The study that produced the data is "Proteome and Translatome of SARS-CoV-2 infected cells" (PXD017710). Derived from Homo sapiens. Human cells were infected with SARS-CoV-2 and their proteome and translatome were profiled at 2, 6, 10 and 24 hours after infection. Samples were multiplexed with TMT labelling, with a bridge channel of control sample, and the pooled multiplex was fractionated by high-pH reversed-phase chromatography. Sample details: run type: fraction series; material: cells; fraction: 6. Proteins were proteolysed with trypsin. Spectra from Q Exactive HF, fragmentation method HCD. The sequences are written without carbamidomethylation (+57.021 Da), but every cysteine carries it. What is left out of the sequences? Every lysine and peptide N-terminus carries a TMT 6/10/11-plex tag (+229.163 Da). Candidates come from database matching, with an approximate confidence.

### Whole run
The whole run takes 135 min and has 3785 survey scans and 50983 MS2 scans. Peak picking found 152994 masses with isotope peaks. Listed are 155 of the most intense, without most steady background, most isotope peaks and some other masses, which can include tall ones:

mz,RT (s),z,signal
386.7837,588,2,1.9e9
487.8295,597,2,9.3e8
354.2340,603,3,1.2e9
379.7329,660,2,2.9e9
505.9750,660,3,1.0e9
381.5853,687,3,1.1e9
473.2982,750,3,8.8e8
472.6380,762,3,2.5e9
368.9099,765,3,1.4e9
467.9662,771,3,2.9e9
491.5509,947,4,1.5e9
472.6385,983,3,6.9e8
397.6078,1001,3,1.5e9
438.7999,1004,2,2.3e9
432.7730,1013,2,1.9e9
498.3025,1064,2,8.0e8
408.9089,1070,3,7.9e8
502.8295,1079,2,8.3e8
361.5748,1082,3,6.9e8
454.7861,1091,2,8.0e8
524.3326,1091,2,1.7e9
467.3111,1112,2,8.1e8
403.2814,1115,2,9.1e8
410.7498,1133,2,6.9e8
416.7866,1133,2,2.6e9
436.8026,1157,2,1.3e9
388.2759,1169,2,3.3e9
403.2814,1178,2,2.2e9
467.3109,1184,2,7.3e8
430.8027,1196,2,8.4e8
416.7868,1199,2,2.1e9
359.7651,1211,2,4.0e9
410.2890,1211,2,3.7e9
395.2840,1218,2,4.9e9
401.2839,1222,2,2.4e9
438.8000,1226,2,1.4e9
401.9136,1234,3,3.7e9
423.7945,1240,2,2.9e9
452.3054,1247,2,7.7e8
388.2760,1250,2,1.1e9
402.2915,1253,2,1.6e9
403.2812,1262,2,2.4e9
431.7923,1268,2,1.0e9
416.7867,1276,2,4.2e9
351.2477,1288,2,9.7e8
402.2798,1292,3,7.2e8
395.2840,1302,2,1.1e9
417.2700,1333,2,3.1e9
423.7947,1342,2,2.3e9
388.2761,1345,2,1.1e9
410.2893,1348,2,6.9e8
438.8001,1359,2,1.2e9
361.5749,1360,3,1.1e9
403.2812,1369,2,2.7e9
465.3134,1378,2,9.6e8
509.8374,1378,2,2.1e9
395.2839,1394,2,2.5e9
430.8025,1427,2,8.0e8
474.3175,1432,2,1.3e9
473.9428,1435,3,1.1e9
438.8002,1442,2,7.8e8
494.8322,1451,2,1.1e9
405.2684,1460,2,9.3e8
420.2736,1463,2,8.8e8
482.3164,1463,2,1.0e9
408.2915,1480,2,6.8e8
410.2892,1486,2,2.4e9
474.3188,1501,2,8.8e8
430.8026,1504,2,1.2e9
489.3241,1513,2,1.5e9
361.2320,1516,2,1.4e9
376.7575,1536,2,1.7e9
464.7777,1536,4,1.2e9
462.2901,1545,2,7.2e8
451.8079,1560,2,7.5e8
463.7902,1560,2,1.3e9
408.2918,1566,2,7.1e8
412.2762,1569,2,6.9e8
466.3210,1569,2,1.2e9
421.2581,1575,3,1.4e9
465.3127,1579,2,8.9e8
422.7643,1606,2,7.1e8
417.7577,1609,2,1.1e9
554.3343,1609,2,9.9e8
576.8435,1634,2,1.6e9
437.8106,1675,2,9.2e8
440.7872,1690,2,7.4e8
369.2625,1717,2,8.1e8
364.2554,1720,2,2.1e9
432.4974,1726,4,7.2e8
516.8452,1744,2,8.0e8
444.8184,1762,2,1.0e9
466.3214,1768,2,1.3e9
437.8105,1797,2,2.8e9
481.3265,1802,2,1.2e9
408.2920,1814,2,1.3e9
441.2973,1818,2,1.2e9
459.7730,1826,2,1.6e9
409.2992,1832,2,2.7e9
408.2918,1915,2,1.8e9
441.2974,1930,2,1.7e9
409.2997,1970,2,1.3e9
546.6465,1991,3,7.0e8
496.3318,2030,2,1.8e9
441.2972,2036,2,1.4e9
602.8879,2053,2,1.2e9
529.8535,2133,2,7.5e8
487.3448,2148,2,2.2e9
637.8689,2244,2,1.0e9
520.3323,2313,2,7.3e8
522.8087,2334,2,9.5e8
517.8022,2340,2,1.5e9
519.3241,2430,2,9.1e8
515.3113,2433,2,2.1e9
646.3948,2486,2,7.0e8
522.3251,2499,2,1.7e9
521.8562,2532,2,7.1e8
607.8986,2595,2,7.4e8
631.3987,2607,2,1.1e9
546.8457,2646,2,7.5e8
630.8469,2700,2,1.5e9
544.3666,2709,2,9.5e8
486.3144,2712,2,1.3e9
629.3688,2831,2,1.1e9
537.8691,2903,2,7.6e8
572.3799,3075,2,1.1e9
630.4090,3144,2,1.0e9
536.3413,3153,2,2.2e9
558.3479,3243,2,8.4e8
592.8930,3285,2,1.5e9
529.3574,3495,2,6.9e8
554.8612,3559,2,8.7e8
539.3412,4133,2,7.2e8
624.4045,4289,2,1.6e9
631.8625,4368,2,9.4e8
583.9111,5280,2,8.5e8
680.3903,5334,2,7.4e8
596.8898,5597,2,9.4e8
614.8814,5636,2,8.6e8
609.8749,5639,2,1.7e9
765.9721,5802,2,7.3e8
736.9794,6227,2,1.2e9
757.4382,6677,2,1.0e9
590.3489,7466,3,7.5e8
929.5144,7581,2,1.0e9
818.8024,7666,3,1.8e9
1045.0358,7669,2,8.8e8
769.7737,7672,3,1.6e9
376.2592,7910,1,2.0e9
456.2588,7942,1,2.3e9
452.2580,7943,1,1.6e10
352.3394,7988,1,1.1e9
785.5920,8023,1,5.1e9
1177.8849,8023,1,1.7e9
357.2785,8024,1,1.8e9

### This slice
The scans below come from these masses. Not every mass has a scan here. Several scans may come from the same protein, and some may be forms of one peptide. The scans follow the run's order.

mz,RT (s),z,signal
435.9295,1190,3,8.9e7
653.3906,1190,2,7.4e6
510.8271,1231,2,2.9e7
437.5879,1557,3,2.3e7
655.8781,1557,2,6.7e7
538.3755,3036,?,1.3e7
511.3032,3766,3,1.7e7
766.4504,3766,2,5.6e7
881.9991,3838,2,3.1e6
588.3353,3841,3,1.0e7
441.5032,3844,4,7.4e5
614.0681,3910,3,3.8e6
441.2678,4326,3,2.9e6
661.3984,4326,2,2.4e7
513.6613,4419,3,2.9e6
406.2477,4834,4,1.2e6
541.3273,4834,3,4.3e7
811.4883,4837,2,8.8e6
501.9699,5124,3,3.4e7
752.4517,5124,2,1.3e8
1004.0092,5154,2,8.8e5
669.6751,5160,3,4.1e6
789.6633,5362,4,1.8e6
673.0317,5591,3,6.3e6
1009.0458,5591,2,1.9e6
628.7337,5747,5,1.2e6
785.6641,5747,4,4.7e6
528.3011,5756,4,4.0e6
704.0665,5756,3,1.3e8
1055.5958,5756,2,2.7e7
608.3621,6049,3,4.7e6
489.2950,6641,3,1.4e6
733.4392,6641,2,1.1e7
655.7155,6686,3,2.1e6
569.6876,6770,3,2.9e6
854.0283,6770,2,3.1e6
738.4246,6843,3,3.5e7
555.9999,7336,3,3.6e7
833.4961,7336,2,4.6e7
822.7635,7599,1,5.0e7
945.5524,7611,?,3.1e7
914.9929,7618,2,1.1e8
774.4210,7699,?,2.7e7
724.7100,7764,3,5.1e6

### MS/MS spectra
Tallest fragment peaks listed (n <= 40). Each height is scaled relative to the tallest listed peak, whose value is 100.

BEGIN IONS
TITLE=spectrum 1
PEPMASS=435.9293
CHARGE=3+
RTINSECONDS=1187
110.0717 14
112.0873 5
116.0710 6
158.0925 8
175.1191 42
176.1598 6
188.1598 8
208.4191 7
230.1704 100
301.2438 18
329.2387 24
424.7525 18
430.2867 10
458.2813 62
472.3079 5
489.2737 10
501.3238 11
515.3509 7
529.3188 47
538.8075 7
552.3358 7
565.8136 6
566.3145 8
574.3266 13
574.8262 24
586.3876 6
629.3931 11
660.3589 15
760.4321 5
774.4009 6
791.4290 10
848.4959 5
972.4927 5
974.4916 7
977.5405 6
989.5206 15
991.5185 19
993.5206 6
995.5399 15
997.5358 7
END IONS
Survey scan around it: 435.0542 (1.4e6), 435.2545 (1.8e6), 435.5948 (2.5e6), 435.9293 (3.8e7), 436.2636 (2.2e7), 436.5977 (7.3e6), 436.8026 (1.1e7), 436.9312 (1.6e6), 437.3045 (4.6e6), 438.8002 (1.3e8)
Annotated peaks:
175.1191,y1 +R
848.4959,y5
424.7525,y5^2+
977.5405,y6 +E
489.2737,y6^2+
329.2387,b1 +V
458.2813,b2 +E
529.3188,b3 +A
660.3589,b4 +M
774.4009,b5 +N
158.0925,y1-17
515.3509,y2-17
629.3931,y3-17
760.4321,y4-17
301.2438,a1
430.2867,a2
501.3238,a3
472.3079,internal NK
112.0873,immonium R-17
230.1704,whole tag
Proposed peptide: VEAMNKR
ID confidence: 0.99
Protein: X-ray repair cross-complementing protein 6 (XRCC6, P12956)

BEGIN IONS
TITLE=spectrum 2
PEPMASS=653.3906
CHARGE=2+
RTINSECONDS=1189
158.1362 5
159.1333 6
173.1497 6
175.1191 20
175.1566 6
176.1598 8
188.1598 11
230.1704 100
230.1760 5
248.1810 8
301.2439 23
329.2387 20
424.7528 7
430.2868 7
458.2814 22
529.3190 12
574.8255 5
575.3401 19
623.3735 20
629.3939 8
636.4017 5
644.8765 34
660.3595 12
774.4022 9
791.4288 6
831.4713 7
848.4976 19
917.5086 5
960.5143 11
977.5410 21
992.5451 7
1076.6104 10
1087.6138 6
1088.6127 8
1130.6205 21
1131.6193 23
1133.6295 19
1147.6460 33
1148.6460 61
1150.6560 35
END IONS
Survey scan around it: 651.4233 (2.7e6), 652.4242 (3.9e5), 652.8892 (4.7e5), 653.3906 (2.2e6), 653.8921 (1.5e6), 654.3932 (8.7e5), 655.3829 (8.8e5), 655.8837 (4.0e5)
The same neutral mass as scan 1, in a different charge state and at about the same time. Recurring here: scan 1's b2, b3, b4, b5, y1, y5, y5^2+ and y6.
Annotated peaks:
175.1191,y1 +R
848.4976,y5
424.7528,y5^2+
977.5410,y6 +E
329.2387,b1 +V
458.2814,b2 +E
529.3190,b3 +A
660.3595,b4 +M
774.4022,b5 +N
629.3939,y3-17
831.4713,y5-17
960.5143,y6-17
301.2439,a1
430.2868,a2
644.8765,p-17^2+
230.1704,whole tag
Proposed peptide: VEAMNKR
ID confidence: 0.99
Protein: X-ray repair cross-complementing protein 6 (XRCC6, P12956)

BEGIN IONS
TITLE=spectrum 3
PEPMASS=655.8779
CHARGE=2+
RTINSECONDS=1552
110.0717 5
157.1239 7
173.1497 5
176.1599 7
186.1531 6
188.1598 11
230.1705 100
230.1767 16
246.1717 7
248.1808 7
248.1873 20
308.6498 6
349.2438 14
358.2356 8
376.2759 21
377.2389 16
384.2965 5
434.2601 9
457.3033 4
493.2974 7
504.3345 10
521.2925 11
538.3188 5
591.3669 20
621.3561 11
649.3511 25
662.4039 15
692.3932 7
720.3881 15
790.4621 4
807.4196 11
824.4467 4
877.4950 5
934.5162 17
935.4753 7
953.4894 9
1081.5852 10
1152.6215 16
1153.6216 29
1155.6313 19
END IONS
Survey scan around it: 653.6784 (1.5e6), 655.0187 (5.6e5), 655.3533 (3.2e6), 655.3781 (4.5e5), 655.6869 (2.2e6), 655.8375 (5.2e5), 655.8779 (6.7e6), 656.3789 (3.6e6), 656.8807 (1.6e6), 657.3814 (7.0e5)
Annotated peaks:
376.2759,y1 +K
504.3345,y2 +Q
591.3669,y3 +S
662.4039,y4 +A
790.4621,y5 +Q
877.4950,y6 +S
934.5162,y7 +G
377.2389,b1 +F
434.2601,b2 +G
521.2925,b3 +S
649.3511,b4 +Q
720.3881,b5 +A
807.4196,b6 +S
935.4753,b7 +Q
349.2438,a1
493.2974,a3
621.3561,a4
692.3932,a5
230.1705,whole tag
Proposed peptide: FGSQASQK
ID confidence: 0.99
Protein: ADP-ribosylation factor GTPase-activating protein 1 (ARFGAP1, Q8N6T3)

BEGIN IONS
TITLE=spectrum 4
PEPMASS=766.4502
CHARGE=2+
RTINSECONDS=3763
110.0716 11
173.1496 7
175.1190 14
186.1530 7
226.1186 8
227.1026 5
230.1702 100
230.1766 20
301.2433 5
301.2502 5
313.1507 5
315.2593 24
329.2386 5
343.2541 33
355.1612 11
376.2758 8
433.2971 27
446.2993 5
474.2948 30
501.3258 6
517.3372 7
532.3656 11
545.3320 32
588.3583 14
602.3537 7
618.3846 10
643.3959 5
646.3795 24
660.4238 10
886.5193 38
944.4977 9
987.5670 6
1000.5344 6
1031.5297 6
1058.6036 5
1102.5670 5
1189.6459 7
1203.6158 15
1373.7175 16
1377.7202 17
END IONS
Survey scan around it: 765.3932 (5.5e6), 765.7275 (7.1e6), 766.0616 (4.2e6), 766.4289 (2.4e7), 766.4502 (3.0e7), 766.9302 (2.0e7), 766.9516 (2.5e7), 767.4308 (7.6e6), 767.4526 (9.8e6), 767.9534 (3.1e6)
Annotated peaks:
376.2758,y1 +K
433.2971,y2 +G
532.3656,y3 +V
660.4238,y4 +Q
886.5193,y6 +PE
987.5670,y7 +T
1058.6036,y8 +A
1189.6459,y9 +M
343.2541,b1 +I
474.2948,b2 +M
545.3320,b3 +A
646.3795,b4 +T
1000.5344,b7 +PEQ
643.3959,y4-17
315.2593,a1
446.2993,a2
517.3372,a3
618.3846,a4
227.1026,internal PE
355.1612,internal PEQ
230.1702,whole tag
Proposed peptide: IMATPEQVGK
ID confidence: 0.99
Protein: X-ray repair cross-complementing protein 6 (XRCC6, P12956)
Probable second peptide in the scan: VTASPQSLCALR (2+, m/z 766.43): y1 175.1190, b3 501.3258, b4 588.3583, y8 944.4977, y9 1031.5297, y10 1102.5670, y11 1203.6158

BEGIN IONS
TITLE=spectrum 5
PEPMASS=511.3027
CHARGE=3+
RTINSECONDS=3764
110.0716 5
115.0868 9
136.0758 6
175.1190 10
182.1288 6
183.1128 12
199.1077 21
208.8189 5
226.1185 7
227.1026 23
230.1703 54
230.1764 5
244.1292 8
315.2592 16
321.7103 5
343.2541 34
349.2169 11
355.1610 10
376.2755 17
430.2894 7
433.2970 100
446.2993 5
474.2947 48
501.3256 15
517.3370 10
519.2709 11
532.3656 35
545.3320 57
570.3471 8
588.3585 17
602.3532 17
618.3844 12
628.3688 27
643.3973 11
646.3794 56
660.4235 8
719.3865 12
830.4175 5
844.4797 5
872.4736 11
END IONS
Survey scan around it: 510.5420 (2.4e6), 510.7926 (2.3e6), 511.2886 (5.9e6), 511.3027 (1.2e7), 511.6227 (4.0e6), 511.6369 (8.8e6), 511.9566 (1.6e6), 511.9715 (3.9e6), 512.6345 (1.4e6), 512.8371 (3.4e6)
Same neutral mass as scan 4, in a different charge state and at about the same time. The peaks in common include scan 4's b1, b2, b3, b4, y1, y2, y3 and y4.
Annotated peaks:
376.2755,y1 +K
433.2970,y2 +G
532.3656,y3 +V
660.4235,y4 +Q
343.2541,b1 +I
474.2947,b2 +M
545.3320,b3 +A
646.3794,b4 +T
872.4736,b6 +PE
643.3973,y4-17
628.3688,b4-18
315.2592,a1
446.2993,a2
517.3370,a3
618.3844,a4
844.4797,a6
199.1077,internal TP
227.1026,internal PE
355.1610,internal PEQ
230.1703,whole tag
Proposed peptide: IMATPEQVGK
ID confidence: 0.99
Protein: X-ray repair cross-complementing protein 6 (XRCC6, P12956)
Probable second peptide in the scan: VTASPQSLCALR (3+, m/z 511.29): y1 175.1190, b2 430.2894, b3 501.3256, y4 519.2709, b4 588.3585, y6 719.3865

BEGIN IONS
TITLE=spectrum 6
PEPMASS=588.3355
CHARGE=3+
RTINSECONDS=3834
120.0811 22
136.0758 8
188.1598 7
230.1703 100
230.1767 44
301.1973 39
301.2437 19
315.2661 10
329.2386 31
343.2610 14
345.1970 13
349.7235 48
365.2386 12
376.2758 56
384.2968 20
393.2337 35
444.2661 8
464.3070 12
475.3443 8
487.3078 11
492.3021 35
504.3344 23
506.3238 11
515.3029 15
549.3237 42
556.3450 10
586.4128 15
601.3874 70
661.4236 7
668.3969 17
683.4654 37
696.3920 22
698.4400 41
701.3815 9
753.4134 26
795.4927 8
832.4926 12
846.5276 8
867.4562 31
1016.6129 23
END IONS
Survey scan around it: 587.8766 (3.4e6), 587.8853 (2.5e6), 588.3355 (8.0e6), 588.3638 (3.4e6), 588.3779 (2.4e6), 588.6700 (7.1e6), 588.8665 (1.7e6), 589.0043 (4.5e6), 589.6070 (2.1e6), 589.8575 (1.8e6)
Annotated peaks:
376.2758,y1 +K
504.3344,y2 +Q
601.3874,y3 +P
301.1973,y3^2+
698.4400,y4 +P
349.7235,y4^2+
795.4927,y5 +P
393.2337,b1 +Y
492.3021,b2 +V
549.3237,b3 +G
696.3920,b4 +F
753.4134,b5 +G
867.4562,b6 +N
487.3078,y2-17
365.2386,a1
464.3070,a2
668.3969,a4
120.0811,immonium F
136.0758,immonium Y
230.1703,whole tag
Proposed peptide: YVGFGNTPPPQK
ID confidence: 0.99
Protein: ADP-ribosylation factor GTPase-activating protein 1 (ARFGAP1, Q8N6T3)

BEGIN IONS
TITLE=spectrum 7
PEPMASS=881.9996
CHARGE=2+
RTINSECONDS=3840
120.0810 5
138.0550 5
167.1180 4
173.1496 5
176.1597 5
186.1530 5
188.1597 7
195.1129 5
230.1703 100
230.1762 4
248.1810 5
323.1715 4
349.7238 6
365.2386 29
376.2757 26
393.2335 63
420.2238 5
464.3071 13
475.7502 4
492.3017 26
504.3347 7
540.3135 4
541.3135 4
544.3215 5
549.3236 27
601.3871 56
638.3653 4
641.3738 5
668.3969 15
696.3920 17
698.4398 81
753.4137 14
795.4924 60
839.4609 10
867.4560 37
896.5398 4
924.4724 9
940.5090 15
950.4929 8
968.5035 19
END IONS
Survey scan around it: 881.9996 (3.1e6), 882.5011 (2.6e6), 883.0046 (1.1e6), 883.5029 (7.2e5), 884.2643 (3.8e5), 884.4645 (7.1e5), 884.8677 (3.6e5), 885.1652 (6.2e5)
Same neutral mass as scan 6, in a different charge state and at about the same time. Shared peaks include scan 6's b4, b5, b6, y1, y2, y3, y4 and y5.
Annotated peaks:
376.2757,y1 +K
504.3347,y2 +Q
601.3871,y3 +P
698.4398,y4 +P
795.4924,y5 +P
896.5398,y6 +T
393.2335,b1 +Y
492.3017,b2 +V
549.3236,b3 +G
696.3920,b4 +F
753.4137,b5 +G
867.4560,b6 +N
968.5035,b7 +T
950.4929,b7-18
365.2386,a1
464.3071,a2
668.3969,a4
839.4609,a6
940.5090,a7
167.1180,internal PP-28
195.1129,internal PP
323.1715,internal PPQ
420.2238,internal PPPQ
120.0810,immonium F
230.1703,whole tag
Proposed peptide: YVGFGNTPPPQK
ID confidence: 0.99
Protein: ADP-ribosylation factor GTPase-activating protein 1 (ARFGAP1, Q8N6T3)

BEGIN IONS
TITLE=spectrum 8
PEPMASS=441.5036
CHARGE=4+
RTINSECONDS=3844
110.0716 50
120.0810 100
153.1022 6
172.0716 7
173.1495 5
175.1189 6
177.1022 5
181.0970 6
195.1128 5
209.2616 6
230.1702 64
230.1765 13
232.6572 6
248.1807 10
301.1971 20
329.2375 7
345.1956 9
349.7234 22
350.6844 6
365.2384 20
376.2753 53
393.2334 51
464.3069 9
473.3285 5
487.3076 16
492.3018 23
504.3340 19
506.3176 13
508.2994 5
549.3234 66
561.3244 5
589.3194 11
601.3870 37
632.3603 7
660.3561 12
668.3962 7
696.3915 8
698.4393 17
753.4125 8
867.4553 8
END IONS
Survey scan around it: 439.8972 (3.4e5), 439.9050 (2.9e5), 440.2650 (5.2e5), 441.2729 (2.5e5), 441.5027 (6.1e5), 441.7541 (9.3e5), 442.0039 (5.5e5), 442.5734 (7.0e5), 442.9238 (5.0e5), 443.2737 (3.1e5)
Same neutral mass as scan 6, at another charge and at about the same time. The peaks in common include that scan's b5, b6, y1, y2, y3, y3^2+, y4 and y4^2+.
Annotated peaks:
376.2753,y1 +K
504.3340,y2 +Q
601.3870,y3 +P
301.1971,y3^2+
698.4393,y4 +P
349.7234,y4^2+
393.2334,b1 +Y
492.3018,b2 +V
549.3234,b3 +G
696.3915,b4 +F
753.4125,b5 +G
867.4553,b6 +N
487.3076,y2-17
365.2384,a1
464.3069,a2
668.3962,a4
172.0716,internal GN
195.1128,internal PP
120.0810,immonium F
230.1702,whole tag
Proposed peptide: YVGFGNTPPPQK
ID confidence: 0.99
Protein: ADP-ribosylation factor GTPase-activating protein 1 (ARFGAP1, Q8N6T3)

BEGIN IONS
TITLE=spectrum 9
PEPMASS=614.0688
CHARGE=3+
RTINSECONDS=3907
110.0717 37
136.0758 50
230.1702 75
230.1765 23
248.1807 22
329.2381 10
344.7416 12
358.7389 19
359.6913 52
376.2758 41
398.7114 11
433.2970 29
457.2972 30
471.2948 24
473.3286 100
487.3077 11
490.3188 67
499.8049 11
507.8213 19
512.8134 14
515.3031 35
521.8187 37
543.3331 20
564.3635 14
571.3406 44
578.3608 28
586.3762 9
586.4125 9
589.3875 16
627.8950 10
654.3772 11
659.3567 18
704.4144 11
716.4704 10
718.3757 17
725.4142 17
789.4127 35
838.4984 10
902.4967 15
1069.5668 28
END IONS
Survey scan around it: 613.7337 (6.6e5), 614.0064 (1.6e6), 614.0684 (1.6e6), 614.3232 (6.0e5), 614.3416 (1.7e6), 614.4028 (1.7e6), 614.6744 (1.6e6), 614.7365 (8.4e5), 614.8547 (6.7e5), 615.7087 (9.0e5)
Annotated peaks:
376.2758,y1 +K
473.3286,y2 +P
586.4125,y3 +I
716.4704,b2 +KE
358.7389,b2^2+
471.2948,b4^2+ +PQ
521.8187,b5^2+ +T
578.3608,b6^2+ +L
627.8950,b7^2+ +V
512.8134,b5-18^2+
230.1702,whole tag
Proposed peptide: KEPQTLVIPK
ID confidence: 0.99
Protein: PRKR-interacting protein 1 (PRKRIP1, Q9H875)

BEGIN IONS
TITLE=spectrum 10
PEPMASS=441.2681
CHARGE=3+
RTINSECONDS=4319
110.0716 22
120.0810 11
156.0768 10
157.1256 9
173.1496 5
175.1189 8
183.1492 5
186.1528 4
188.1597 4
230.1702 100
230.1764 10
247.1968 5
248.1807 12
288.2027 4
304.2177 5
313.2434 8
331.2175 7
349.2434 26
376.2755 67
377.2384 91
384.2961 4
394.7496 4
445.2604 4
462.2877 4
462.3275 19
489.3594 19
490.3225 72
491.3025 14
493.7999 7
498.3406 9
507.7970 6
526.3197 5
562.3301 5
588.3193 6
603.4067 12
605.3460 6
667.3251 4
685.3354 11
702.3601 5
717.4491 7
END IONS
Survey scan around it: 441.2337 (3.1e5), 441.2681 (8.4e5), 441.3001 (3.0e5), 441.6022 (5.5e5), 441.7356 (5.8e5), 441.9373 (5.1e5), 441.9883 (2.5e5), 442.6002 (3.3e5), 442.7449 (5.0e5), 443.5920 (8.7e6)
Annotated peaks:
376.2755,y1 +K
491.3025,y2 +D
605.3460,y3 +N
377.2384,b1 +F
490.3225,b2 +L
603.4067,b3 +L
717.4491,b4 +N
588.3193,y3-17
702.3601,y4-17
349.2434,a1
462.3275,a2
120.0810,immonium F
230.1702,whole tag
Proposed peptide: FLLNNDK
ID confidence: 0.99
Protein: AP-1 complex subunit gamma-1 (AP1G1, O43747)

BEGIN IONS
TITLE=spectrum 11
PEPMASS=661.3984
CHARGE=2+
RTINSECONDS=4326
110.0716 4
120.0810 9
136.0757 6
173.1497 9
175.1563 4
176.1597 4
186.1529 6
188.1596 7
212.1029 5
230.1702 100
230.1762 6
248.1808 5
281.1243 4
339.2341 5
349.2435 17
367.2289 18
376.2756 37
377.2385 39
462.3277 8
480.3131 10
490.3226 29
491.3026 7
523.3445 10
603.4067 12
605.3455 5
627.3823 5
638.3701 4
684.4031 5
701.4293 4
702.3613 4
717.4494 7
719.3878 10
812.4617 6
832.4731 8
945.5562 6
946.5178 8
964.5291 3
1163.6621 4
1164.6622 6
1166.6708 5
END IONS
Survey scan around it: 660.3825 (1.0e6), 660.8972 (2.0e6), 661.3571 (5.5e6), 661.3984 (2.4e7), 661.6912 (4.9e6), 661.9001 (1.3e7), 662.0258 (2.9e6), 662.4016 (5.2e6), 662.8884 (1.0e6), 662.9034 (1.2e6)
Same neutral mass as scan 10, at another charge and at about the same time. Shared peaks include that scan's b1, b2, b3, b4, y1, y2 and y3.
Annotated peaks:
376.2756,y1 +K
491.3026,y2 +D
605.3455,y3 +N
719.3878,y4 +N
832.4731,y5 +L
945.5562,y6 +L
377.2385,b1 +F
490.3226,b2 +L
603.4067,b3 +L
717.4494,b4 +N
946.5178,b6 +ND
702.3613,y4-17
349.2435,a1
462.3277,a2
120.0810,immonium F
230.1702,whole tag
Proposed peptide: FLLNNDK
ID confidence: 0.99
Protein: AP-1 complex subunit gamma-1 (AP1G1, O43747)

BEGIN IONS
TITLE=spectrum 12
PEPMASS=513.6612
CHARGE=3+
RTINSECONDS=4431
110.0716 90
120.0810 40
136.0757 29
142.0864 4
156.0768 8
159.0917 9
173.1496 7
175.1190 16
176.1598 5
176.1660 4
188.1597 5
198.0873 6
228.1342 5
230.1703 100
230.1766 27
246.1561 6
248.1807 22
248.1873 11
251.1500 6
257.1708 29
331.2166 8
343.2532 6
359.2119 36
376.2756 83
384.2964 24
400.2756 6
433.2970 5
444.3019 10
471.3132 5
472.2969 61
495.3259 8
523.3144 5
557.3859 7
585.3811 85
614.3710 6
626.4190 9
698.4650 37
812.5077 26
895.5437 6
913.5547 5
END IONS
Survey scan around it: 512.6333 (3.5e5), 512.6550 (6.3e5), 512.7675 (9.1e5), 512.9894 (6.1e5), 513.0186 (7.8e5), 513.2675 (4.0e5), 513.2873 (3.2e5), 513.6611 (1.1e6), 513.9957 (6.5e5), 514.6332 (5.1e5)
Annotated peaks:
376.2756,y1 +K
257.1708,y2^2+ +H
626.4190,y3 +L
359.2119,b1 +E
472.2969,b2 +I
585.3811,b3 +L
698.4650,b4 +I
812.5077,b5 +N
913.5547,b6 +T
495.3259,y2-18
895.5437,b6-18
331.2166,a1
444.3019,a2
557.3859,a3
228.1342,internal IN
251.1500,internal LH
110.0716,immonium H
230.1703,whole tag
Proposed peptide: EILINTLHK
ID confidence: 0.99
Protein: von Willebrand factor A domain-containing protein 8 (VWA8, A3KMH1)

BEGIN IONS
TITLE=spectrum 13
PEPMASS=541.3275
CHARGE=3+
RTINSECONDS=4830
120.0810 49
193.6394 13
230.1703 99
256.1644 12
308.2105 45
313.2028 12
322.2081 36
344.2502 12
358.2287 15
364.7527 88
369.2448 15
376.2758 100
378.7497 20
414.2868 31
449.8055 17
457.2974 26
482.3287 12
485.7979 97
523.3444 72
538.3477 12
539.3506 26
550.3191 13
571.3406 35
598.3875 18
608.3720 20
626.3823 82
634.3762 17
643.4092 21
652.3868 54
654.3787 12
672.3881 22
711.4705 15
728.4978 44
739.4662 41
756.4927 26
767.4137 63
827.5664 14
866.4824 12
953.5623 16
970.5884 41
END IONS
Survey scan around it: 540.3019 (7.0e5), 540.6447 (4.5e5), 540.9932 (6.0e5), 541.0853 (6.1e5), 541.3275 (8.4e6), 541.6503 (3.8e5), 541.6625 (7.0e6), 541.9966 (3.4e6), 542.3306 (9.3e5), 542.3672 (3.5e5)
Annotated peaks:
376.2758,y1 +K
523.3444,y2 +F
652.3868,y3 +E
767.4137,y4 +D
866.4824,y5 +V
193.6394,b1^2+ +R
643.4092,b4 +LGS
322.2081,b4^2+
756.4927,b5 +L
378.7497,b5^2+
970.5884,b7 +VD
485.7979,b7^2+
550.3191,b8^2+ +E
634.3762,y3-18
482.3287,b2-17
539.3506,b3-17
626.3823,b4-17
313.2028,b4-18^2+
739.4662,b5-17
953.5623,b7-17
728.4978,a5
120.0810,immonium F
230.1703,whole tag
Proposed peptide: RLGSLVDEFK
ID confidence: 0.99
Protein: X-ray repair cross-complementing protein 6 (XRCC6, P12956)

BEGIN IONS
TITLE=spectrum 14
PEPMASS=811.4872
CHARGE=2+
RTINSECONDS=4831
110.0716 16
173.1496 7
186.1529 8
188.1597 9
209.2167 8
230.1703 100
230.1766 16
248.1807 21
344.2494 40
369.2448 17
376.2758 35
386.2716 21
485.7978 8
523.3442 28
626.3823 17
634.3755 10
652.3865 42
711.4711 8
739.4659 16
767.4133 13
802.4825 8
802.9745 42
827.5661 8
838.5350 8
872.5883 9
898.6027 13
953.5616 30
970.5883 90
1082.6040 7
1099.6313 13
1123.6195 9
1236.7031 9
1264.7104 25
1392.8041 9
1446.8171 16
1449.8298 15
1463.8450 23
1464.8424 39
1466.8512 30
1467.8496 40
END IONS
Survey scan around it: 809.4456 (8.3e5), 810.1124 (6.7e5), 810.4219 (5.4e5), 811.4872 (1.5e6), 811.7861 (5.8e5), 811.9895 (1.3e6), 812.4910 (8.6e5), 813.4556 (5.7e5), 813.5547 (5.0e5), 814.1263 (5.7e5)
The same neutral mass as scan 13, at another charge and at about the same time. Recurring here: scan 13's b7, b7^2+, y1, y2, y3 and y4.
Annotated peaks:
376.2758,y1 +K
523.3442,y2 +F
652.3865,y3 +E
767.4133,y4 +D
1123.6195,y8
1236.7031,y9 +L
386.2716,b1 +R
970.5883,b7
485.7978,b7^2+
1099.6313,b8 +E
634.3755,y3-18
626.3823,b4-17
739.4659,b5-17
838.5350,b6-17
953.5616,b7-17
1082.6040,b8-17
802.4825,p-18^2+
802.9745,p-17^2+
230.1703,whole tag
Proposed peptide: RLGSLVDEFK
ID confidence: 0.99
Protein: X-ray repair cross-complementing protein 6 (XRCC6, P12956)

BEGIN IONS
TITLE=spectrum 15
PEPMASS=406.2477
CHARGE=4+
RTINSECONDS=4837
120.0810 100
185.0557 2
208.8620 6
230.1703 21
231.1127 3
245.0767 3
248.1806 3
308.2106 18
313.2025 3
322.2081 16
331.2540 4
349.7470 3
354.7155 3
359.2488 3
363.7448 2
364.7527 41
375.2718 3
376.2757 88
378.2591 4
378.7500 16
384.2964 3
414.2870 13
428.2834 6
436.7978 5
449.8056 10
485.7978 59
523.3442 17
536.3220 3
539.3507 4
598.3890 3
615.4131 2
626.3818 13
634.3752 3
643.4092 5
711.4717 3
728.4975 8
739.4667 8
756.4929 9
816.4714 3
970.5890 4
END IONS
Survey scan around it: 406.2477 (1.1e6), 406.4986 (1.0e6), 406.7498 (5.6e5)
Same neutral mass as scan 13, at another charge and at about the same time. The peaks in common include that scan's b4, b4^2+, b5, b5^2+, b7, b7^2+, y1 and y2.
Annotated peaks:
376.2757,y1 +K
523.3442,y2 +F
643.4092,b4
322.2081,b4^2+
756.4929,b5 +L
378.7500,b5^2+
428.2834,b6^2+ +V
970.5890,b7 +D
485.7978,b7^2+
359.2488,y1-17
634.3752,y3-18
539.3507,b3-17
626.3818,b4-17
313.2025,b4-18^2+
739.4667,b5-17
615.4131,a4
728.4975,a5
245.0767,internal DE
120.0810,immonium F
230.1703,whole tag
Proposed peptide: RLGSLVDEFK
ID confidence: 0.99
Protein: X-ray repair cross-complementing protein 6 (XRCC6, P12956)

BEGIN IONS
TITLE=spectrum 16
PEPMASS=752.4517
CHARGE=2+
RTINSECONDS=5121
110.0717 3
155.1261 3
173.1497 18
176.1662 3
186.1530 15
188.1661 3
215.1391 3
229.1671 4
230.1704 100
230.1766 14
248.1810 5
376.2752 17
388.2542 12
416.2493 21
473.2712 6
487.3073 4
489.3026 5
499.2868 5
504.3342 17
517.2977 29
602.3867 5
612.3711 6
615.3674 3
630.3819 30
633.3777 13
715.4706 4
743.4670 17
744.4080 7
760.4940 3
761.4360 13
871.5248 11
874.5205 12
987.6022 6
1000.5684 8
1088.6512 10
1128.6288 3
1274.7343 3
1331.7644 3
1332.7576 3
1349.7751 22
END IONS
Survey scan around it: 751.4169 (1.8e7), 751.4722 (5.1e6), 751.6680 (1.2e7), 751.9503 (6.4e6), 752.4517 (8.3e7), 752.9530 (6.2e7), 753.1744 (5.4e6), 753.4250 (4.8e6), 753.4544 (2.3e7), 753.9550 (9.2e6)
Annotated peaks:
376.2752,y1 +K
504.3342,y2 +Q
633.3777,y3 +E
761.4360,y4 +Q
874.5205,y5 +L
987.6022,y6 +L
1088.6512,y7 +T
416.2493,b1 +W
517.2977,b2 +T
630.3819,b3 +L
743.4670,b4 +L
871.5248,b5 +Q
1000.5684,b6 +E
1128.6288,b7 +Q
487.3073,y2-17
615.3674,y3-18
744.4080,y4-17
499.2868,b2-18
612.3711,b3-18
388.2542,a1
489.3026,a2
602.3867,a3
715.4706,a4
215.1391,internal TL
230.1704,whole tag
Proposed peptide: WTLLQEQK
ID confidence: 0.99
Protein: Keratin, type II cytoskeletal 7 (KRT7, P08729) (or a close relative)

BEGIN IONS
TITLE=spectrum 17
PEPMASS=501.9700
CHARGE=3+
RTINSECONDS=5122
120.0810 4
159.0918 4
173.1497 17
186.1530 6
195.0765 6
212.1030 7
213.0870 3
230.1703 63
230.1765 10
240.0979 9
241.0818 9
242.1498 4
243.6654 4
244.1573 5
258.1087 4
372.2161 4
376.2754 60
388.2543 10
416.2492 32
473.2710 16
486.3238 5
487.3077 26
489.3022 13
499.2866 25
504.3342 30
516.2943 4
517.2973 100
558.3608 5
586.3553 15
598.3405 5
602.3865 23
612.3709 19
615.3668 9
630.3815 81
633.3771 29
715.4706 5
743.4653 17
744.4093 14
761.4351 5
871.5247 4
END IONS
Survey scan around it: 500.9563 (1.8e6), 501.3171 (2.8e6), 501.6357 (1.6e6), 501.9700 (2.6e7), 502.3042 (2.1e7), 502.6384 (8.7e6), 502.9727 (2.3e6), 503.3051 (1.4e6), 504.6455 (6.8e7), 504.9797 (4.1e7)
Same neutral mass as scan 16, at another charge and at about the same time. Shared peaks include scan 16's b2, b3, b4, b5, y1, y2, y3 and y4.
Annotated peaks:
376.2754,y1 +K
504.3342,y2 +Q
633.3771,y3 +E
761.4351,y4 +Q
416.2492,b1 +W
517.2973,b2 +T
630.3815,b3 +L
743.4653,b4 +L
871.5247,b5 +Q
486.3238,y2-18
487.3077,y2-17
244.1573,y2-17^2+
615.3668,y3-18
744.4093,y4-17
372.2161,y4-18^2+
499.2866,b2-18
612.3709,b3-18
388.2543,a1
489.3022,a2
602.3865,a3
715.4706,a4
240.0979,internal QE-18
242.1498,internal LQ
258.1087,internal QE
159.0918,immonium W
230.1703,whole tag
Proposed peptide: WTLLQEQK
ID confidence: 0.99
Protein: Keratin, type II cytoskeletal 7 (KRT7, P08729) (or a close relative)

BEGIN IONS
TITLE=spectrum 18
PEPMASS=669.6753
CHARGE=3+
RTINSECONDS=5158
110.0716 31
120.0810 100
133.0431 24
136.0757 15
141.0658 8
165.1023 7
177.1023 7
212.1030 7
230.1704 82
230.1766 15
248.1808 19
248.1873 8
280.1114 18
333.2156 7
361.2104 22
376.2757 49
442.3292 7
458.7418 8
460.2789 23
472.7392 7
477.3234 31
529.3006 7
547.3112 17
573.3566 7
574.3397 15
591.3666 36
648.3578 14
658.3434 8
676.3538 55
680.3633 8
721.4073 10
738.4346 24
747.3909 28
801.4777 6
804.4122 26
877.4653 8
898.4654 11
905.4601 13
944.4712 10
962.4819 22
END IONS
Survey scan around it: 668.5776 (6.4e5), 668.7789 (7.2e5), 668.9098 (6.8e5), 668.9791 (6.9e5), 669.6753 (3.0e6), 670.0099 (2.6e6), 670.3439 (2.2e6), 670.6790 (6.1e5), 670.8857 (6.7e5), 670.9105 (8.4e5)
Annotated peaks:
376.2757,y1 +K
477.3234,y2 +T
591.3666,y3 +N
738.4346,y4 +F
898.4654,y5 +C
361.2104,b1 +M
460.2789,b2 +V
547.3112,b3 +S
676.3538,b4 +E
747.3909,b5 +A
804.4122,b6 +G
905.4601,b7 +T
962.4819,b8 +G
573.3566,y3-18
574.3397,y3-17
721.4073,y4-17
529.3006,b3-18
658.3434,b4-18
944.4712,b8-18
333.2156,a1
648.3578,a4
877.4653,a7
120.0810,immonium F
133.0431,immonium C(cam)
230.1704,whole tag
Proposed peptide: MVSEAGTGFCFNTK
ID confidence: 0.99
Protein: Large ribosomal subunit protein bL33m (MRPL33, O75394)

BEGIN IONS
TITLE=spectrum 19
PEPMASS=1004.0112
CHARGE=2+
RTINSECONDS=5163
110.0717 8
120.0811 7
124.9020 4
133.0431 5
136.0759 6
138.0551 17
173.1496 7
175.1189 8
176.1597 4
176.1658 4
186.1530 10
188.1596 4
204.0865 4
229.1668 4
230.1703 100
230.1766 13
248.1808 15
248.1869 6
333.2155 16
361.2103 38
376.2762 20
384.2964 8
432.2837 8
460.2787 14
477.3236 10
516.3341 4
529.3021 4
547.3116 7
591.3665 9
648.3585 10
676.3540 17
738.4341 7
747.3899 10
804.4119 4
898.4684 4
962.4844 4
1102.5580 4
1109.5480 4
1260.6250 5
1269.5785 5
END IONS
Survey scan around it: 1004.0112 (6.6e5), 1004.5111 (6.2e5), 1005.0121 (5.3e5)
The same neutral mass as scan 18, at another charge and at about the same time. Recurring here: scan 18's b5, b6, b8, y1, y2, y3, y4 and y5.
Annotated peaks:
376.2762,y1 +K
477.3236,y2 +T
591.3665,y3 +N
738.4341,y4 +F
898.4684,y5 +C
1102.5580,y7 +GF
1260.6250,y9 +GT
361.2103,b1 +M
460.2787,b2 +V
547.3116,b3 +S
676.3540,b4 +E
747.3899,b5 +A
804.4119,b6 +G
962.4844,b8 +TG
1109.5480,b9 +F
1269.5785,b10 +C
529.3021,b3-18
333.2155,a1
432.2837,a2
648.3585,a4
120.0811,immonium F
133.0431,immonium C(cam)
230.1703,whole tag
Proposed peptide: MVSEAGTGFCFNTK
ID confidence: 0.99
Protein: Large ribosomal subunit protein bL33m (MRPL33, O75394)

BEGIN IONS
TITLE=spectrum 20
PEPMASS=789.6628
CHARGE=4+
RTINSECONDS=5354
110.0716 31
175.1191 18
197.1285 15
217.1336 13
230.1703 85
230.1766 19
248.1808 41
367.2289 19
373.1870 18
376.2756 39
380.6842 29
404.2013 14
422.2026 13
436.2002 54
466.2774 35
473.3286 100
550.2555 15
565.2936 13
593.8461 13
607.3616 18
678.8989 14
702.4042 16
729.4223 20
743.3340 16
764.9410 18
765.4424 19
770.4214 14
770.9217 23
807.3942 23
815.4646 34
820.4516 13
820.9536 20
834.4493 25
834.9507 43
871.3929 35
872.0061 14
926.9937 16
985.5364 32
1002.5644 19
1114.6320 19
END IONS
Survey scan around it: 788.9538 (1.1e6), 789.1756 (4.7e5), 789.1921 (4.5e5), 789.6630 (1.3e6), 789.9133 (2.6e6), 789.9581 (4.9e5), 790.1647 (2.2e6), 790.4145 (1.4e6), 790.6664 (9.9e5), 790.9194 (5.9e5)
Annotated peaks:
175.1191,y1 +R
466.2774,y4 +PPP
1002.5644,y8
593.8461,y10^2+ +LA
678.8989,y12^2+ +AV
729.4223,y13^2+ +T
764.9410,y14^2+ +A
815.4646,y15^2+ +T
872.0061,y16^2+ +I
367.2289,b1 +H
743.3340,b5
871.3929,b6 +Q
436.2002,b6^2+
550.2555,b8^2+ +ID
702.4042,y6-17
985.5364,y8-17
565.2936,b3-64
807.3942,b6-64
110.0716,immonium H
230.1703,whole tag
765.4424,y14^2+ 13C
Proposed peptide: HM(+15.99)DGGQIDGQEITATAVLAPWPRPPPR
ID confidence: 0.99
Protein: RNA-binding protein with serine-rich domain 1 (RNPS1, Q15287)

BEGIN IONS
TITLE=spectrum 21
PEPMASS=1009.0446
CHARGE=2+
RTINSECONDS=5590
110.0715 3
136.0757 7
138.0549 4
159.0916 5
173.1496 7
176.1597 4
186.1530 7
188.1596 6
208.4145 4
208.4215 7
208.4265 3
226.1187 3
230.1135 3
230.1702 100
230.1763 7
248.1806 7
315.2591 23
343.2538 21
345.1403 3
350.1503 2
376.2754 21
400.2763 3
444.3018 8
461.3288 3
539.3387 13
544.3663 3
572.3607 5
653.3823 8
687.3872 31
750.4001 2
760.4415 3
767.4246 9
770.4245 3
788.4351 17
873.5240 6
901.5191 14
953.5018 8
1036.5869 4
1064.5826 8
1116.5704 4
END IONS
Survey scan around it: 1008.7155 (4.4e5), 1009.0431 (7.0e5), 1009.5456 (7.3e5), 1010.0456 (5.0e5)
Annotated peaks:
376.2754,y1 +K
539.3387,y2 +Y
653.3823,y3 +N
767.4246,y4 +N
953.5018,y5 +W
1116.5704,y6 +Y
343.2538,b1 +I
444.3018,b2 +T
572.3607,b3 +Q
687.3872,b4 +D
788.4351,b5 +T
901.5191,b6 +L
1064.5826,b7 +Y
750.4001,y4-17
770.4245,b5-18
315.2591,a1
544.3663,a3
760.4415,a5
873.5240,a6
1036.5869,a7
230.1135,internal TQ
345.1403,internal TQD
350.1503,internal YW
136.0757,immonium Y
159.0916,immonium W
230.1702,whole tag
Proposed peptide: ITQDTLYWNNYK
ID confidence: 0.99
Protein: U3 small nucleolar RNA-associated protein 15 homolog (UTP15, Q8TED0)

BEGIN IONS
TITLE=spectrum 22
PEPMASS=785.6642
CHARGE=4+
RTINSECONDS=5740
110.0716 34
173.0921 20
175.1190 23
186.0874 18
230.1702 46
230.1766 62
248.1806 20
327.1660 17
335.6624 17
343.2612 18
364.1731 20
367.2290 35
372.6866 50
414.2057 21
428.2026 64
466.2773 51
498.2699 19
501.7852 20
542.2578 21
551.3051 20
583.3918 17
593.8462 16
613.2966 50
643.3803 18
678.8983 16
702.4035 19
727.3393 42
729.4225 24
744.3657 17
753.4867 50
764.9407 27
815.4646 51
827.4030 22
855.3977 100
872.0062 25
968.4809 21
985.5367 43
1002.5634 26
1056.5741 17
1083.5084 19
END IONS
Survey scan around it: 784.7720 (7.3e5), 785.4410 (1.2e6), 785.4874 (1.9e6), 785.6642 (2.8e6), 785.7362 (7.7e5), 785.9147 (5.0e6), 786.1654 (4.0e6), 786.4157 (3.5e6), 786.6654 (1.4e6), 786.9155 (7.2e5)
Relative to scan 20, the neutral mass is about 15.99 Da lighter. The peaks in common include scan 20's y4, y8, y10^2+, y12^2+, y13^2+, y14^2+, y15^2+ and y16^2+. Shifted by that mass, divided by the ion's charge: scan 20's b5 to 727.3393, b6 to 855.3977, b6^2+ to 428.2026, b8^2+ to 542.2578.
Annotated peaks:
175.1190,y1 +R
466.2773,y4 +PPP
1002.5634,y8
501.7852,y8^2+
593.8462,y10^2+ +LA
643.3803,y11^2+ +V
678.8983,y12^2+ +A
729.4225,y13^2+ +T
764.9407,y14^2+ +A
815.4646,y15^2+ +T
872.0062,y16^2+ +I
367.2290,b1 +H
498.2699,b2 +M
613.2966,b3 +D
335.6624,b4^2+ +G
727.3393,b5 +G
364.1731,b5^2+
855.3977,b6 +Q
428.2026,b6^2+
968.4809,b7 +I
1083.5084,b8 +D
542.2578,b8^2+
702.4035,y6-17
985.5367,y8-17
1056.5741,y9-17
827.4030,a6
173.0921,internal TA
186.0874,internal GQ
110.0716,immonium H
230.1702,whole tag
Proposed peptide: HMDGGQIDGQEITATAVLAPWPRPPPR
ID confidence: 0.99
Protein: RNA-binding protein with serine-rich domain 1 (RNPS1, Q15287)

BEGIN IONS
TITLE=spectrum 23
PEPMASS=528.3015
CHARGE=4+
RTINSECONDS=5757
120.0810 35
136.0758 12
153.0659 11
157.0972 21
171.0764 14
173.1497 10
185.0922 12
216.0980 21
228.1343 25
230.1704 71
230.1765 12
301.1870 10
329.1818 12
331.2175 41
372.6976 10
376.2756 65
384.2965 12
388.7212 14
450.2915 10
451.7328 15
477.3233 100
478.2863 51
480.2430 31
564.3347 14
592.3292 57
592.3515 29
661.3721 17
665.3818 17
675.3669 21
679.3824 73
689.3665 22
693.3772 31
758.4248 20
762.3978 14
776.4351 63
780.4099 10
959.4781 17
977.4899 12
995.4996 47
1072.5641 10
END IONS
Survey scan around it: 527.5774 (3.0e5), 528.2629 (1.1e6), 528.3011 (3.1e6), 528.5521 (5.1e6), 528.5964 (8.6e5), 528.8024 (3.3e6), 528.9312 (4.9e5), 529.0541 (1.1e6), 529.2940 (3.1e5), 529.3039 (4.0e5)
Annotated peaks:
376.2756,y1 +K
477.3233,y2 +T
592.3515,y3 +D
679.3824,y4 +S
776.4351,y5 +P
388.7212,y5^2+
331.2175,b1 +T
478.2863,b2 +F
592.3292,b3 +N
693.3772,b4 +T
780.4099,b5 +S
995.4996,b8 +TGG
661.3721,y4-18
758.4248,y5-18
675.3669,b4-18
762.3978,b5-18
977.4899,b8-18
450.2915,a2
564.3347,a3
665.3818,a4
157.0972,internal PS-28
185.0922,internal PS
216.0980,internal NT
228.1343,internal GGL
329.1818,internal TGGL
120.0810,immonium F
230.1704,whole tag
Proposed peptide: TFNTSTGGLLLPSDTK
ID confidence: 0.99
Protein: X-ray repair cross-complementing protein 6 (XRCC6, P12956)

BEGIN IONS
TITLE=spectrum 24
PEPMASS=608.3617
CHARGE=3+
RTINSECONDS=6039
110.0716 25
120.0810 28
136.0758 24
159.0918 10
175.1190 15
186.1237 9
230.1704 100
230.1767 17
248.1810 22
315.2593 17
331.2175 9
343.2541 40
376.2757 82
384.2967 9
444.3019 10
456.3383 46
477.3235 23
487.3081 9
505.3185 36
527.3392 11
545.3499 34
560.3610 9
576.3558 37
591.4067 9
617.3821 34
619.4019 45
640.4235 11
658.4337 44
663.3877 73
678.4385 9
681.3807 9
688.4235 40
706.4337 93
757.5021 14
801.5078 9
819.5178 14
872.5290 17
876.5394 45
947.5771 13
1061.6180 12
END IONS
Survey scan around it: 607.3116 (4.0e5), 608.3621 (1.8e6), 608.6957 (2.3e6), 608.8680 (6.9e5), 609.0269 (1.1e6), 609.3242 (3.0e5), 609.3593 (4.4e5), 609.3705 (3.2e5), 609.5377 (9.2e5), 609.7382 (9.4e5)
Annotated peaks:
376.2757,y1 +K
505.3185,y2 +E
576.3558,y3 +A
663.3877,y4 +S
343.2541,b1 +L
456.3383,b2 +L
619.4019,b3 +Y
706.4337,b4 +S
819.5178,b5 +I
876.5394,b6 +G
947.5771,b7 +A
1061.6180,b8 +N
487.3081,y2-18
688.4235,b4-18
801.5078,b5-18
315.2593,a1
591.4067,a3
678.4385,a4
136.0758,immonium Y
230.1704,whole tag
Proposed peptide: LLYSIGANVSAEK
ID confidence: 0.99
Protein: von Willebrand factor A domain-containing protein 8 (VWA8, A3KMH1)

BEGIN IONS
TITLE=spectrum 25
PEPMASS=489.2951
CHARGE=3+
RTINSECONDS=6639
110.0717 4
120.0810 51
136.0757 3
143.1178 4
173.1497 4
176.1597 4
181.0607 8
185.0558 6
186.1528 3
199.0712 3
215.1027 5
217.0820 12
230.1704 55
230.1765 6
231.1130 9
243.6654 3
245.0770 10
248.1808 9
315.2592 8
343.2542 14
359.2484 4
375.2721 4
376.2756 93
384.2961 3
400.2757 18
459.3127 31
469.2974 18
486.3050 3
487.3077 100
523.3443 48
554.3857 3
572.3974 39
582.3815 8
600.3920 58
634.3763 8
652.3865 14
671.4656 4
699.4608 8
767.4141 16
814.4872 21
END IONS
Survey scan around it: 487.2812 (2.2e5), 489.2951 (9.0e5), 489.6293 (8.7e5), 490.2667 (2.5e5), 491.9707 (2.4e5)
Relative to scan 14, this peptide measures about 156.10 Da lighter. Recurring here: that scan's y1, y2, y3 and y4. Moved by the same mass: scan 14's b7 to 814.4872 (b6 here).
Annotated peaks:
376.2756,y1 +K
523.3443,y2 +F
652.3865,y3 +E
767.4141,y4 +D
343.2542,b1 +L
400.2757,b2 +G
487.3077,b3 +S
600.3920,b4 +L
699.4608,b5 +V
814.4872,b6 +D
359.2484,y1-17
634.3763,y3-18
469.2974,b3-18
582.3815,b4-18
315.2592,a1
459.3127,a3
572.3974,a4
671.4656,a5
215.1027,internal VD
217.0820,internal DE-28
245.0770,internal DE
120.0810,immonium F
230.1704,whole tag
Proposed peptide: LGSLVDEFK
ID confidence: 0.99
Protein: X-ray repair cross-complementing protein 6 (XRCC6, P12956)

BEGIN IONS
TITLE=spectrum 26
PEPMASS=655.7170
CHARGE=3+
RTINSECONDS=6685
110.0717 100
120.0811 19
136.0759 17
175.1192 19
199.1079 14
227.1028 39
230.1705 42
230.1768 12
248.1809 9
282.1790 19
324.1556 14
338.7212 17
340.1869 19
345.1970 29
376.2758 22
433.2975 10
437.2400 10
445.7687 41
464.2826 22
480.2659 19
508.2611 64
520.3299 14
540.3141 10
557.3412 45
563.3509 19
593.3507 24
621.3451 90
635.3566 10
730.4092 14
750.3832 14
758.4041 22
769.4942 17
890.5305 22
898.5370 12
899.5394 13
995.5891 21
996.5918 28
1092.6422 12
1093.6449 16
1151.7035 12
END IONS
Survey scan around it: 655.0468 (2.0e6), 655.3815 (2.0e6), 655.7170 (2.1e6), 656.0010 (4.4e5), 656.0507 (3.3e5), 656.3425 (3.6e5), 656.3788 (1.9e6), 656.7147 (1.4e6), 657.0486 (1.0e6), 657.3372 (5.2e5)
Annotated peaks:
376.2758,y1 +K
433.2975,y2 +G
520.3299,y3 +S
635.3566,y4 +D
750.3832,y5 +D
464.2826,b2 +PH
563.3509,b3 +V
282.1790,b3^2+
338.7212,b4^2+ +L
890.5305,b6 +VD
445.7687,b6^2+
110.0717,immonium H
230.1705,whole tag
Proposed peptide: PHVLVDLLVDDSGK
ID confidence: 0.99
Protein: Interferon gamma receptor 1 (IFNGR1, P15260)

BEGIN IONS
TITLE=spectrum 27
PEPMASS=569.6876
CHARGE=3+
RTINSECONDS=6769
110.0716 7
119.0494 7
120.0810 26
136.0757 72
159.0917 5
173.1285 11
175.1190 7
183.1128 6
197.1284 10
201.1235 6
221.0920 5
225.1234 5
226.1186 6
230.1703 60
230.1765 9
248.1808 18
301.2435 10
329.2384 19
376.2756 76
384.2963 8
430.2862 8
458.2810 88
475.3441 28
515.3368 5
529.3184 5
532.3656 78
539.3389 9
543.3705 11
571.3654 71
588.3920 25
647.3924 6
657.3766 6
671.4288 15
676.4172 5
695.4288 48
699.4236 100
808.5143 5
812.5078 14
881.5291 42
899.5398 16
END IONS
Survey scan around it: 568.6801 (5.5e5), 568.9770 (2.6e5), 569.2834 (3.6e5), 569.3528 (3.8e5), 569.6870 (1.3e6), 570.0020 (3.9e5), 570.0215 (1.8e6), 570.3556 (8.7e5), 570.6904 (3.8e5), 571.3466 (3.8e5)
Annotated peaks:
376.2756,y1 +K
475.3441,y2 +V
532.3656,y3 +G
695.4288,y4 +Y
808.5143,y5 +I
329.2384,b1 +V
458.2810,b2 +E
571.3654,b3 +L
699.4236,b4 +Q
812.5078,b5 +I
899.5398,b6 +S
515.3368,y3-17
881.5291,b6-18
301.2435,a1
430.2862,a2
543.3705,a3
671.4288,a4
173.1285,internal IS-28
183.1128,internal IS-18
201.1235,internal IS
221.0920,internal YG
136.0757,immonium Y
230.1703,whole tag
Proposed peptide: VELQISIYGVK
ID confidence: 0.99
Protein: PTB domain-containing engulfment adapter protein 1 (GULP1, Q9UBP9)

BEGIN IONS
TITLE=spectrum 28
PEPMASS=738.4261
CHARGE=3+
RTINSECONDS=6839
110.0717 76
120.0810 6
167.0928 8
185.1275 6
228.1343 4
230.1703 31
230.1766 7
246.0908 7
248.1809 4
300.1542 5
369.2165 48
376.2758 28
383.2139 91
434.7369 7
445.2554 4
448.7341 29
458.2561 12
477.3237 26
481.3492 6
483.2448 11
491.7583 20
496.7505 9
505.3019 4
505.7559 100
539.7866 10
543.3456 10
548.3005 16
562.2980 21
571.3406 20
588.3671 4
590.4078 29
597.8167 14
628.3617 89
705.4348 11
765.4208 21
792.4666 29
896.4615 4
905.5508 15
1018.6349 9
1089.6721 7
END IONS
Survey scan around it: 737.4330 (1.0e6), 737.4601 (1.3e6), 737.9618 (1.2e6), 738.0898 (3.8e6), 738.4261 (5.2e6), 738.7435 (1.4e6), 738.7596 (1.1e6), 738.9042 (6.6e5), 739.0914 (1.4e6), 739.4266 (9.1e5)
Annotated peaks: nothing assigned
Proposed peptide: no reliable match

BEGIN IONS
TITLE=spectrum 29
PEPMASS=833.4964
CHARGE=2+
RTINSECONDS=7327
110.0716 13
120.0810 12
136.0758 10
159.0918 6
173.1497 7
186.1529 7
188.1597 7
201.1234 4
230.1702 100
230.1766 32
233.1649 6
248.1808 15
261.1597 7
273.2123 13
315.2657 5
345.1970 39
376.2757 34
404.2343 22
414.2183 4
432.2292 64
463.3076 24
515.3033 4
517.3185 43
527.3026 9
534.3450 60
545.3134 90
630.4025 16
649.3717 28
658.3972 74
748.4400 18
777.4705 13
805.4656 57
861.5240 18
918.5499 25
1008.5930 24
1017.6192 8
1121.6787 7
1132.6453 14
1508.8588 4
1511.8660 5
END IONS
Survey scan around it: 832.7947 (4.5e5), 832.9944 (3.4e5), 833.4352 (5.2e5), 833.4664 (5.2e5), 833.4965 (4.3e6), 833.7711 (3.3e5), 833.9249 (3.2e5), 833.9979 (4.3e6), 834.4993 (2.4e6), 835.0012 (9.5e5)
Annotated peaks:
376.2757,y1 +K
463.3076,y2 +S
534.3450,y3 +A
649.3717,y4 +D
748.4400,y5 +V
861.5240,y6 +L
1008.5930,y7 +F
1121.6787,y8 +I
345.1970,b1 +D
432.2292,b2 +S
545.3134,b3 +L
658.3972,b4 +I
805.4656,b5 +F
918.5499,b6 +L
1017.6192,b7 +V
1132.6453,b8 +D
414.2183,b2-18
527.3026,b3-18
404.2343,a2
517.3185,a3
630.4025,a4
777.4705,a5
201.1234,internal SL
233.1649,internal IF-28
261.1597,internal IF
120.0810,immonium F
230.1702,whole tag
Proposed peptide: DSLIFLVDASK
ID confidence: 0.99
Protein: X-ray repair cross-complementing protein 6 (XRCC6, P12956)

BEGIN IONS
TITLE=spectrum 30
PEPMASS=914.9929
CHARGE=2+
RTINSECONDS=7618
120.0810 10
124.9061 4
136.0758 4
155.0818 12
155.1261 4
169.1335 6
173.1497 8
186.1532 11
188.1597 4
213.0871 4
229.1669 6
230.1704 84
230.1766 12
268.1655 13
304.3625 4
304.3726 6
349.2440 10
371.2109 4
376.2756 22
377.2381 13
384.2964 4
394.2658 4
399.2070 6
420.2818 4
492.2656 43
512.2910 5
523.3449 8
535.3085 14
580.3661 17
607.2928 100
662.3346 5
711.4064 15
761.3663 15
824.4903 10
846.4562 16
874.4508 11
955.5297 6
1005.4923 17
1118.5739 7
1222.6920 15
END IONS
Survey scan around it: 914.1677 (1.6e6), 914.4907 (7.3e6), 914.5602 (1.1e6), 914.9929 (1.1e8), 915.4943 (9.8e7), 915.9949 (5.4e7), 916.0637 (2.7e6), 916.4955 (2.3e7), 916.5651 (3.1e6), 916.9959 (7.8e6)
Annotated peaks:
376.2756,y1 +K
523.3449,y2 +F
580.3661,y3 +G
711.4064,y4 +M
824.4903,y5 +L
955.5297,y6 +M
1222.6920,y9 +PGL
377.2381,b1 +F
492.2656,b2 +D
607.2928,b3 +D
761.3663,b5 +PG
874.4508,b6 +L
1005.4923,b7 +M
1118.5739,b8 +L
349.2440,a1
846.4562,a6
155.0818,internal PG
213.0871,internal DP
268.1655,internal PGL
399.2070,internal PGLM
512.2910,internal PGLML
120.0810,immonium F
230.1704,whole tag
Proposed peptide: FDDPGLMLMGFK
ID confidence: 0.99
Protein: X-ray repair cross-complementing protein 6 (XRCC6, P12956)

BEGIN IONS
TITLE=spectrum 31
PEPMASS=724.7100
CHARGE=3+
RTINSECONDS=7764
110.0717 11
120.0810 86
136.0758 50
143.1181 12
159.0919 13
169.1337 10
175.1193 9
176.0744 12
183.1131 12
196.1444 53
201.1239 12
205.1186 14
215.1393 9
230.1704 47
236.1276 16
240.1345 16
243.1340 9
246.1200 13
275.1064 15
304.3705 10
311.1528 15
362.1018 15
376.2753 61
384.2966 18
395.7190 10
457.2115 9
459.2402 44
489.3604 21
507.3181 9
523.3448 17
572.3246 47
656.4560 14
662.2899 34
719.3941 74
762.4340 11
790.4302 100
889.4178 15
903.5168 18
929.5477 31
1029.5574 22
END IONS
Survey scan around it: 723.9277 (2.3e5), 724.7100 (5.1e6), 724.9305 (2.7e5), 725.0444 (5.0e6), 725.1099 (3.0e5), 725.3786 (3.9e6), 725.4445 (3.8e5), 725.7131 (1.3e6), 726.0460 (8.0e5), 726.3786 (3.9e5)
Annotated peaks:
205.1186,y2 +VS
459.2402,b2 +ND
572.3246,b3 +I
719.3941,b4 +F
790.4302,b5 +A
903.5168,b6 +I
1029.5574,b8-18
762.4340,a5
183.1131,internal SL-18
201.1239,internal SL
362.1018,internal MDD
120.0810,immonium F
136.0758,immonium Y
230.1704,whole tag
Proposed peptide: NDIFAIGSLMDDYLGLVS
ID confidence: 0.90
Protein: DNA-directed RNA polymerase II subunit RPB7 (POLR2G, P62487)

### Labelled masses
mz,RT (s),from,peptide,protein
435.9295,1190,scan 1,VEAMNKR,XRCC6
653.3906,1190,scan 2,VEAMNKR,XRCC6
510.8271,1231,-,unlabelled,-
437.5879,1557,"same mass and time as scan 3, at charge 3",FGSQASQK,ARFGAP1
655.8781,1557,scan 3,FGSQASQK,ARFGAP1
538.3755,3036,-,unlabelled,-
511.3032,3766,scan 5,IMATPEQVGK,XRCC6
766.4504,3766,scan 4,IMATPEQVGK,XRCC6
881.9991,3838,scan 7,YVGFGNTPPPQK,ARFGAP1
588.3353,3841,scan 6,YVGFGNTPPPQK,ARFGAP1
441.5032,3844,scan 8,YVGFGNTPPPQK,ARFGAP1
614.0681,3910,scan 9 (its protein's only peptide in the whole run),KEPQTLVIPK,PRKRIP1 (rests on one peptide)
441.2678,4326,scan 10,FLLNNDK,AP1G1
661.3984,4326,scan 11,FLLNNDK,AP1G1
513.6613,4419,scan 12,EILINTLHK,VWA8
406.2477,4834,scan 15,RLGSLVDEFK,XRCC6
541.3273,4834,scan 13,RLGSLVDEFK,XRCC6
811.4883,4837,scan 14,RLGSLVDEFK,XRCC6
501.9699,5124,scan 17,WTLLQEQK,KRT7 (or a close relative)
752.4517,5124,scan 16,WTLLQEQK,KRT7 (or a close relative)
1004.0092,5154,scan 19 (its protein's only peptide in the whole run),MVSEAGTGFCFNTK,MRPL33 (rests on one peptide)
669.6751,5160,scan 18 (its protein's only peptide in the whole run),MVSEAGTGFCFNTK,MRPL33 (rests on one peptide)
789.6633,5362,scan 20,HM(+15.99)DGGQIDGQEITATAVLAPWPRPPPR,RNPS1
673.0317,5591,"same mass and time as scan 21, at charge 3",ITQDTLYWNNYK,UTP15
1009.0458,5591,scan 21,ITQDTLYWNNYK,UTP15
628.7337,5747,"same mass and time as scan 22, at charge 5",HMDGGQIDGQEITATAVLAPWPRPPPR,RNPS1
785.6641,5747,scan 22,HMDGGQIDGQEITATAVLAPWPRPPPR,RNPS1
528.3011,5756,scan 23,TFNTSTGGLLLPSDTK,XRCC6
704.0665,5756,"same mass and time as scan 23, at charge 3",TFNTSTGGLLLPSDTK,XRCC6
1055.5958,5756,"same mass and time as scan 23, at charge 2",TFNTSTGGLLLPSDTK,XRCC6
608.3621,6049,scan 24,LLYSIGANVSAEK,VWA8
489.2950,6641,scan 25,LGSLVDEFK,XRCC6
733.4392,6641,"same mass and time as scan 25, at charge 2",LGSLVDEFK,XRCC6
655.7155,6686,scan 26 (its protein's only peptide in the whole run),PHVLVDLLVDDSGK,IFNGR1 (rests on one peptide)
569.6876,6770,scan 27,VELQISIYGVK,GULP1
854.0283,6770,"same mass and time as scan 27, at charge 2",VELQISIYGVK,GULP1
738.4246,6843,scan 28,unlabelled,-
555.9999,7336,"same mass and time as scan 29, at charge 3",DSLIFLVDASK,XRCC6
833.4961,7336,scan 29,DSLIFLVDASK,XRCC6
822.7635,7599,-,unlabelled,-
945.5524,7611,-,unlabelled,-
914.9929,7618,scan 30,FDDPGLMLMGFK,XRCC6
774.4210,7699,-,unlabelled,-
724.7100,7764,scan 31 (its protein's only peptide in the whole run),NDIFAIGSLMDDYLGLVS,POLR2G (rests on one peptide)

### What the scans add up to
- Scans 1, 2, 4, 5, 13, 14, 15, 23, 25, 29 and 30: 7 peptides of X-ray repair cross-complementing protein 6 (XRCC6, P12956). These scans cover residues 36-46, 302-317, 340-351, 452-461 and 511-526 of its 609 residues.
- Scans 3, 6, 7 and 8: 2 peptides of ADP-ribosylation factor GTPase-activating protein 1 (ARFGAP1, Q8N6T3). These scans cover residues 183-194 and 232-239 of its 406 residues.
- Scans 12 and 24: 2 peptides of von Willebrand factor A domain-containing protein 8 (VWA8, A3KMH1). These scans cover residues 277-289 and 1014-1022 of its 1905 residues.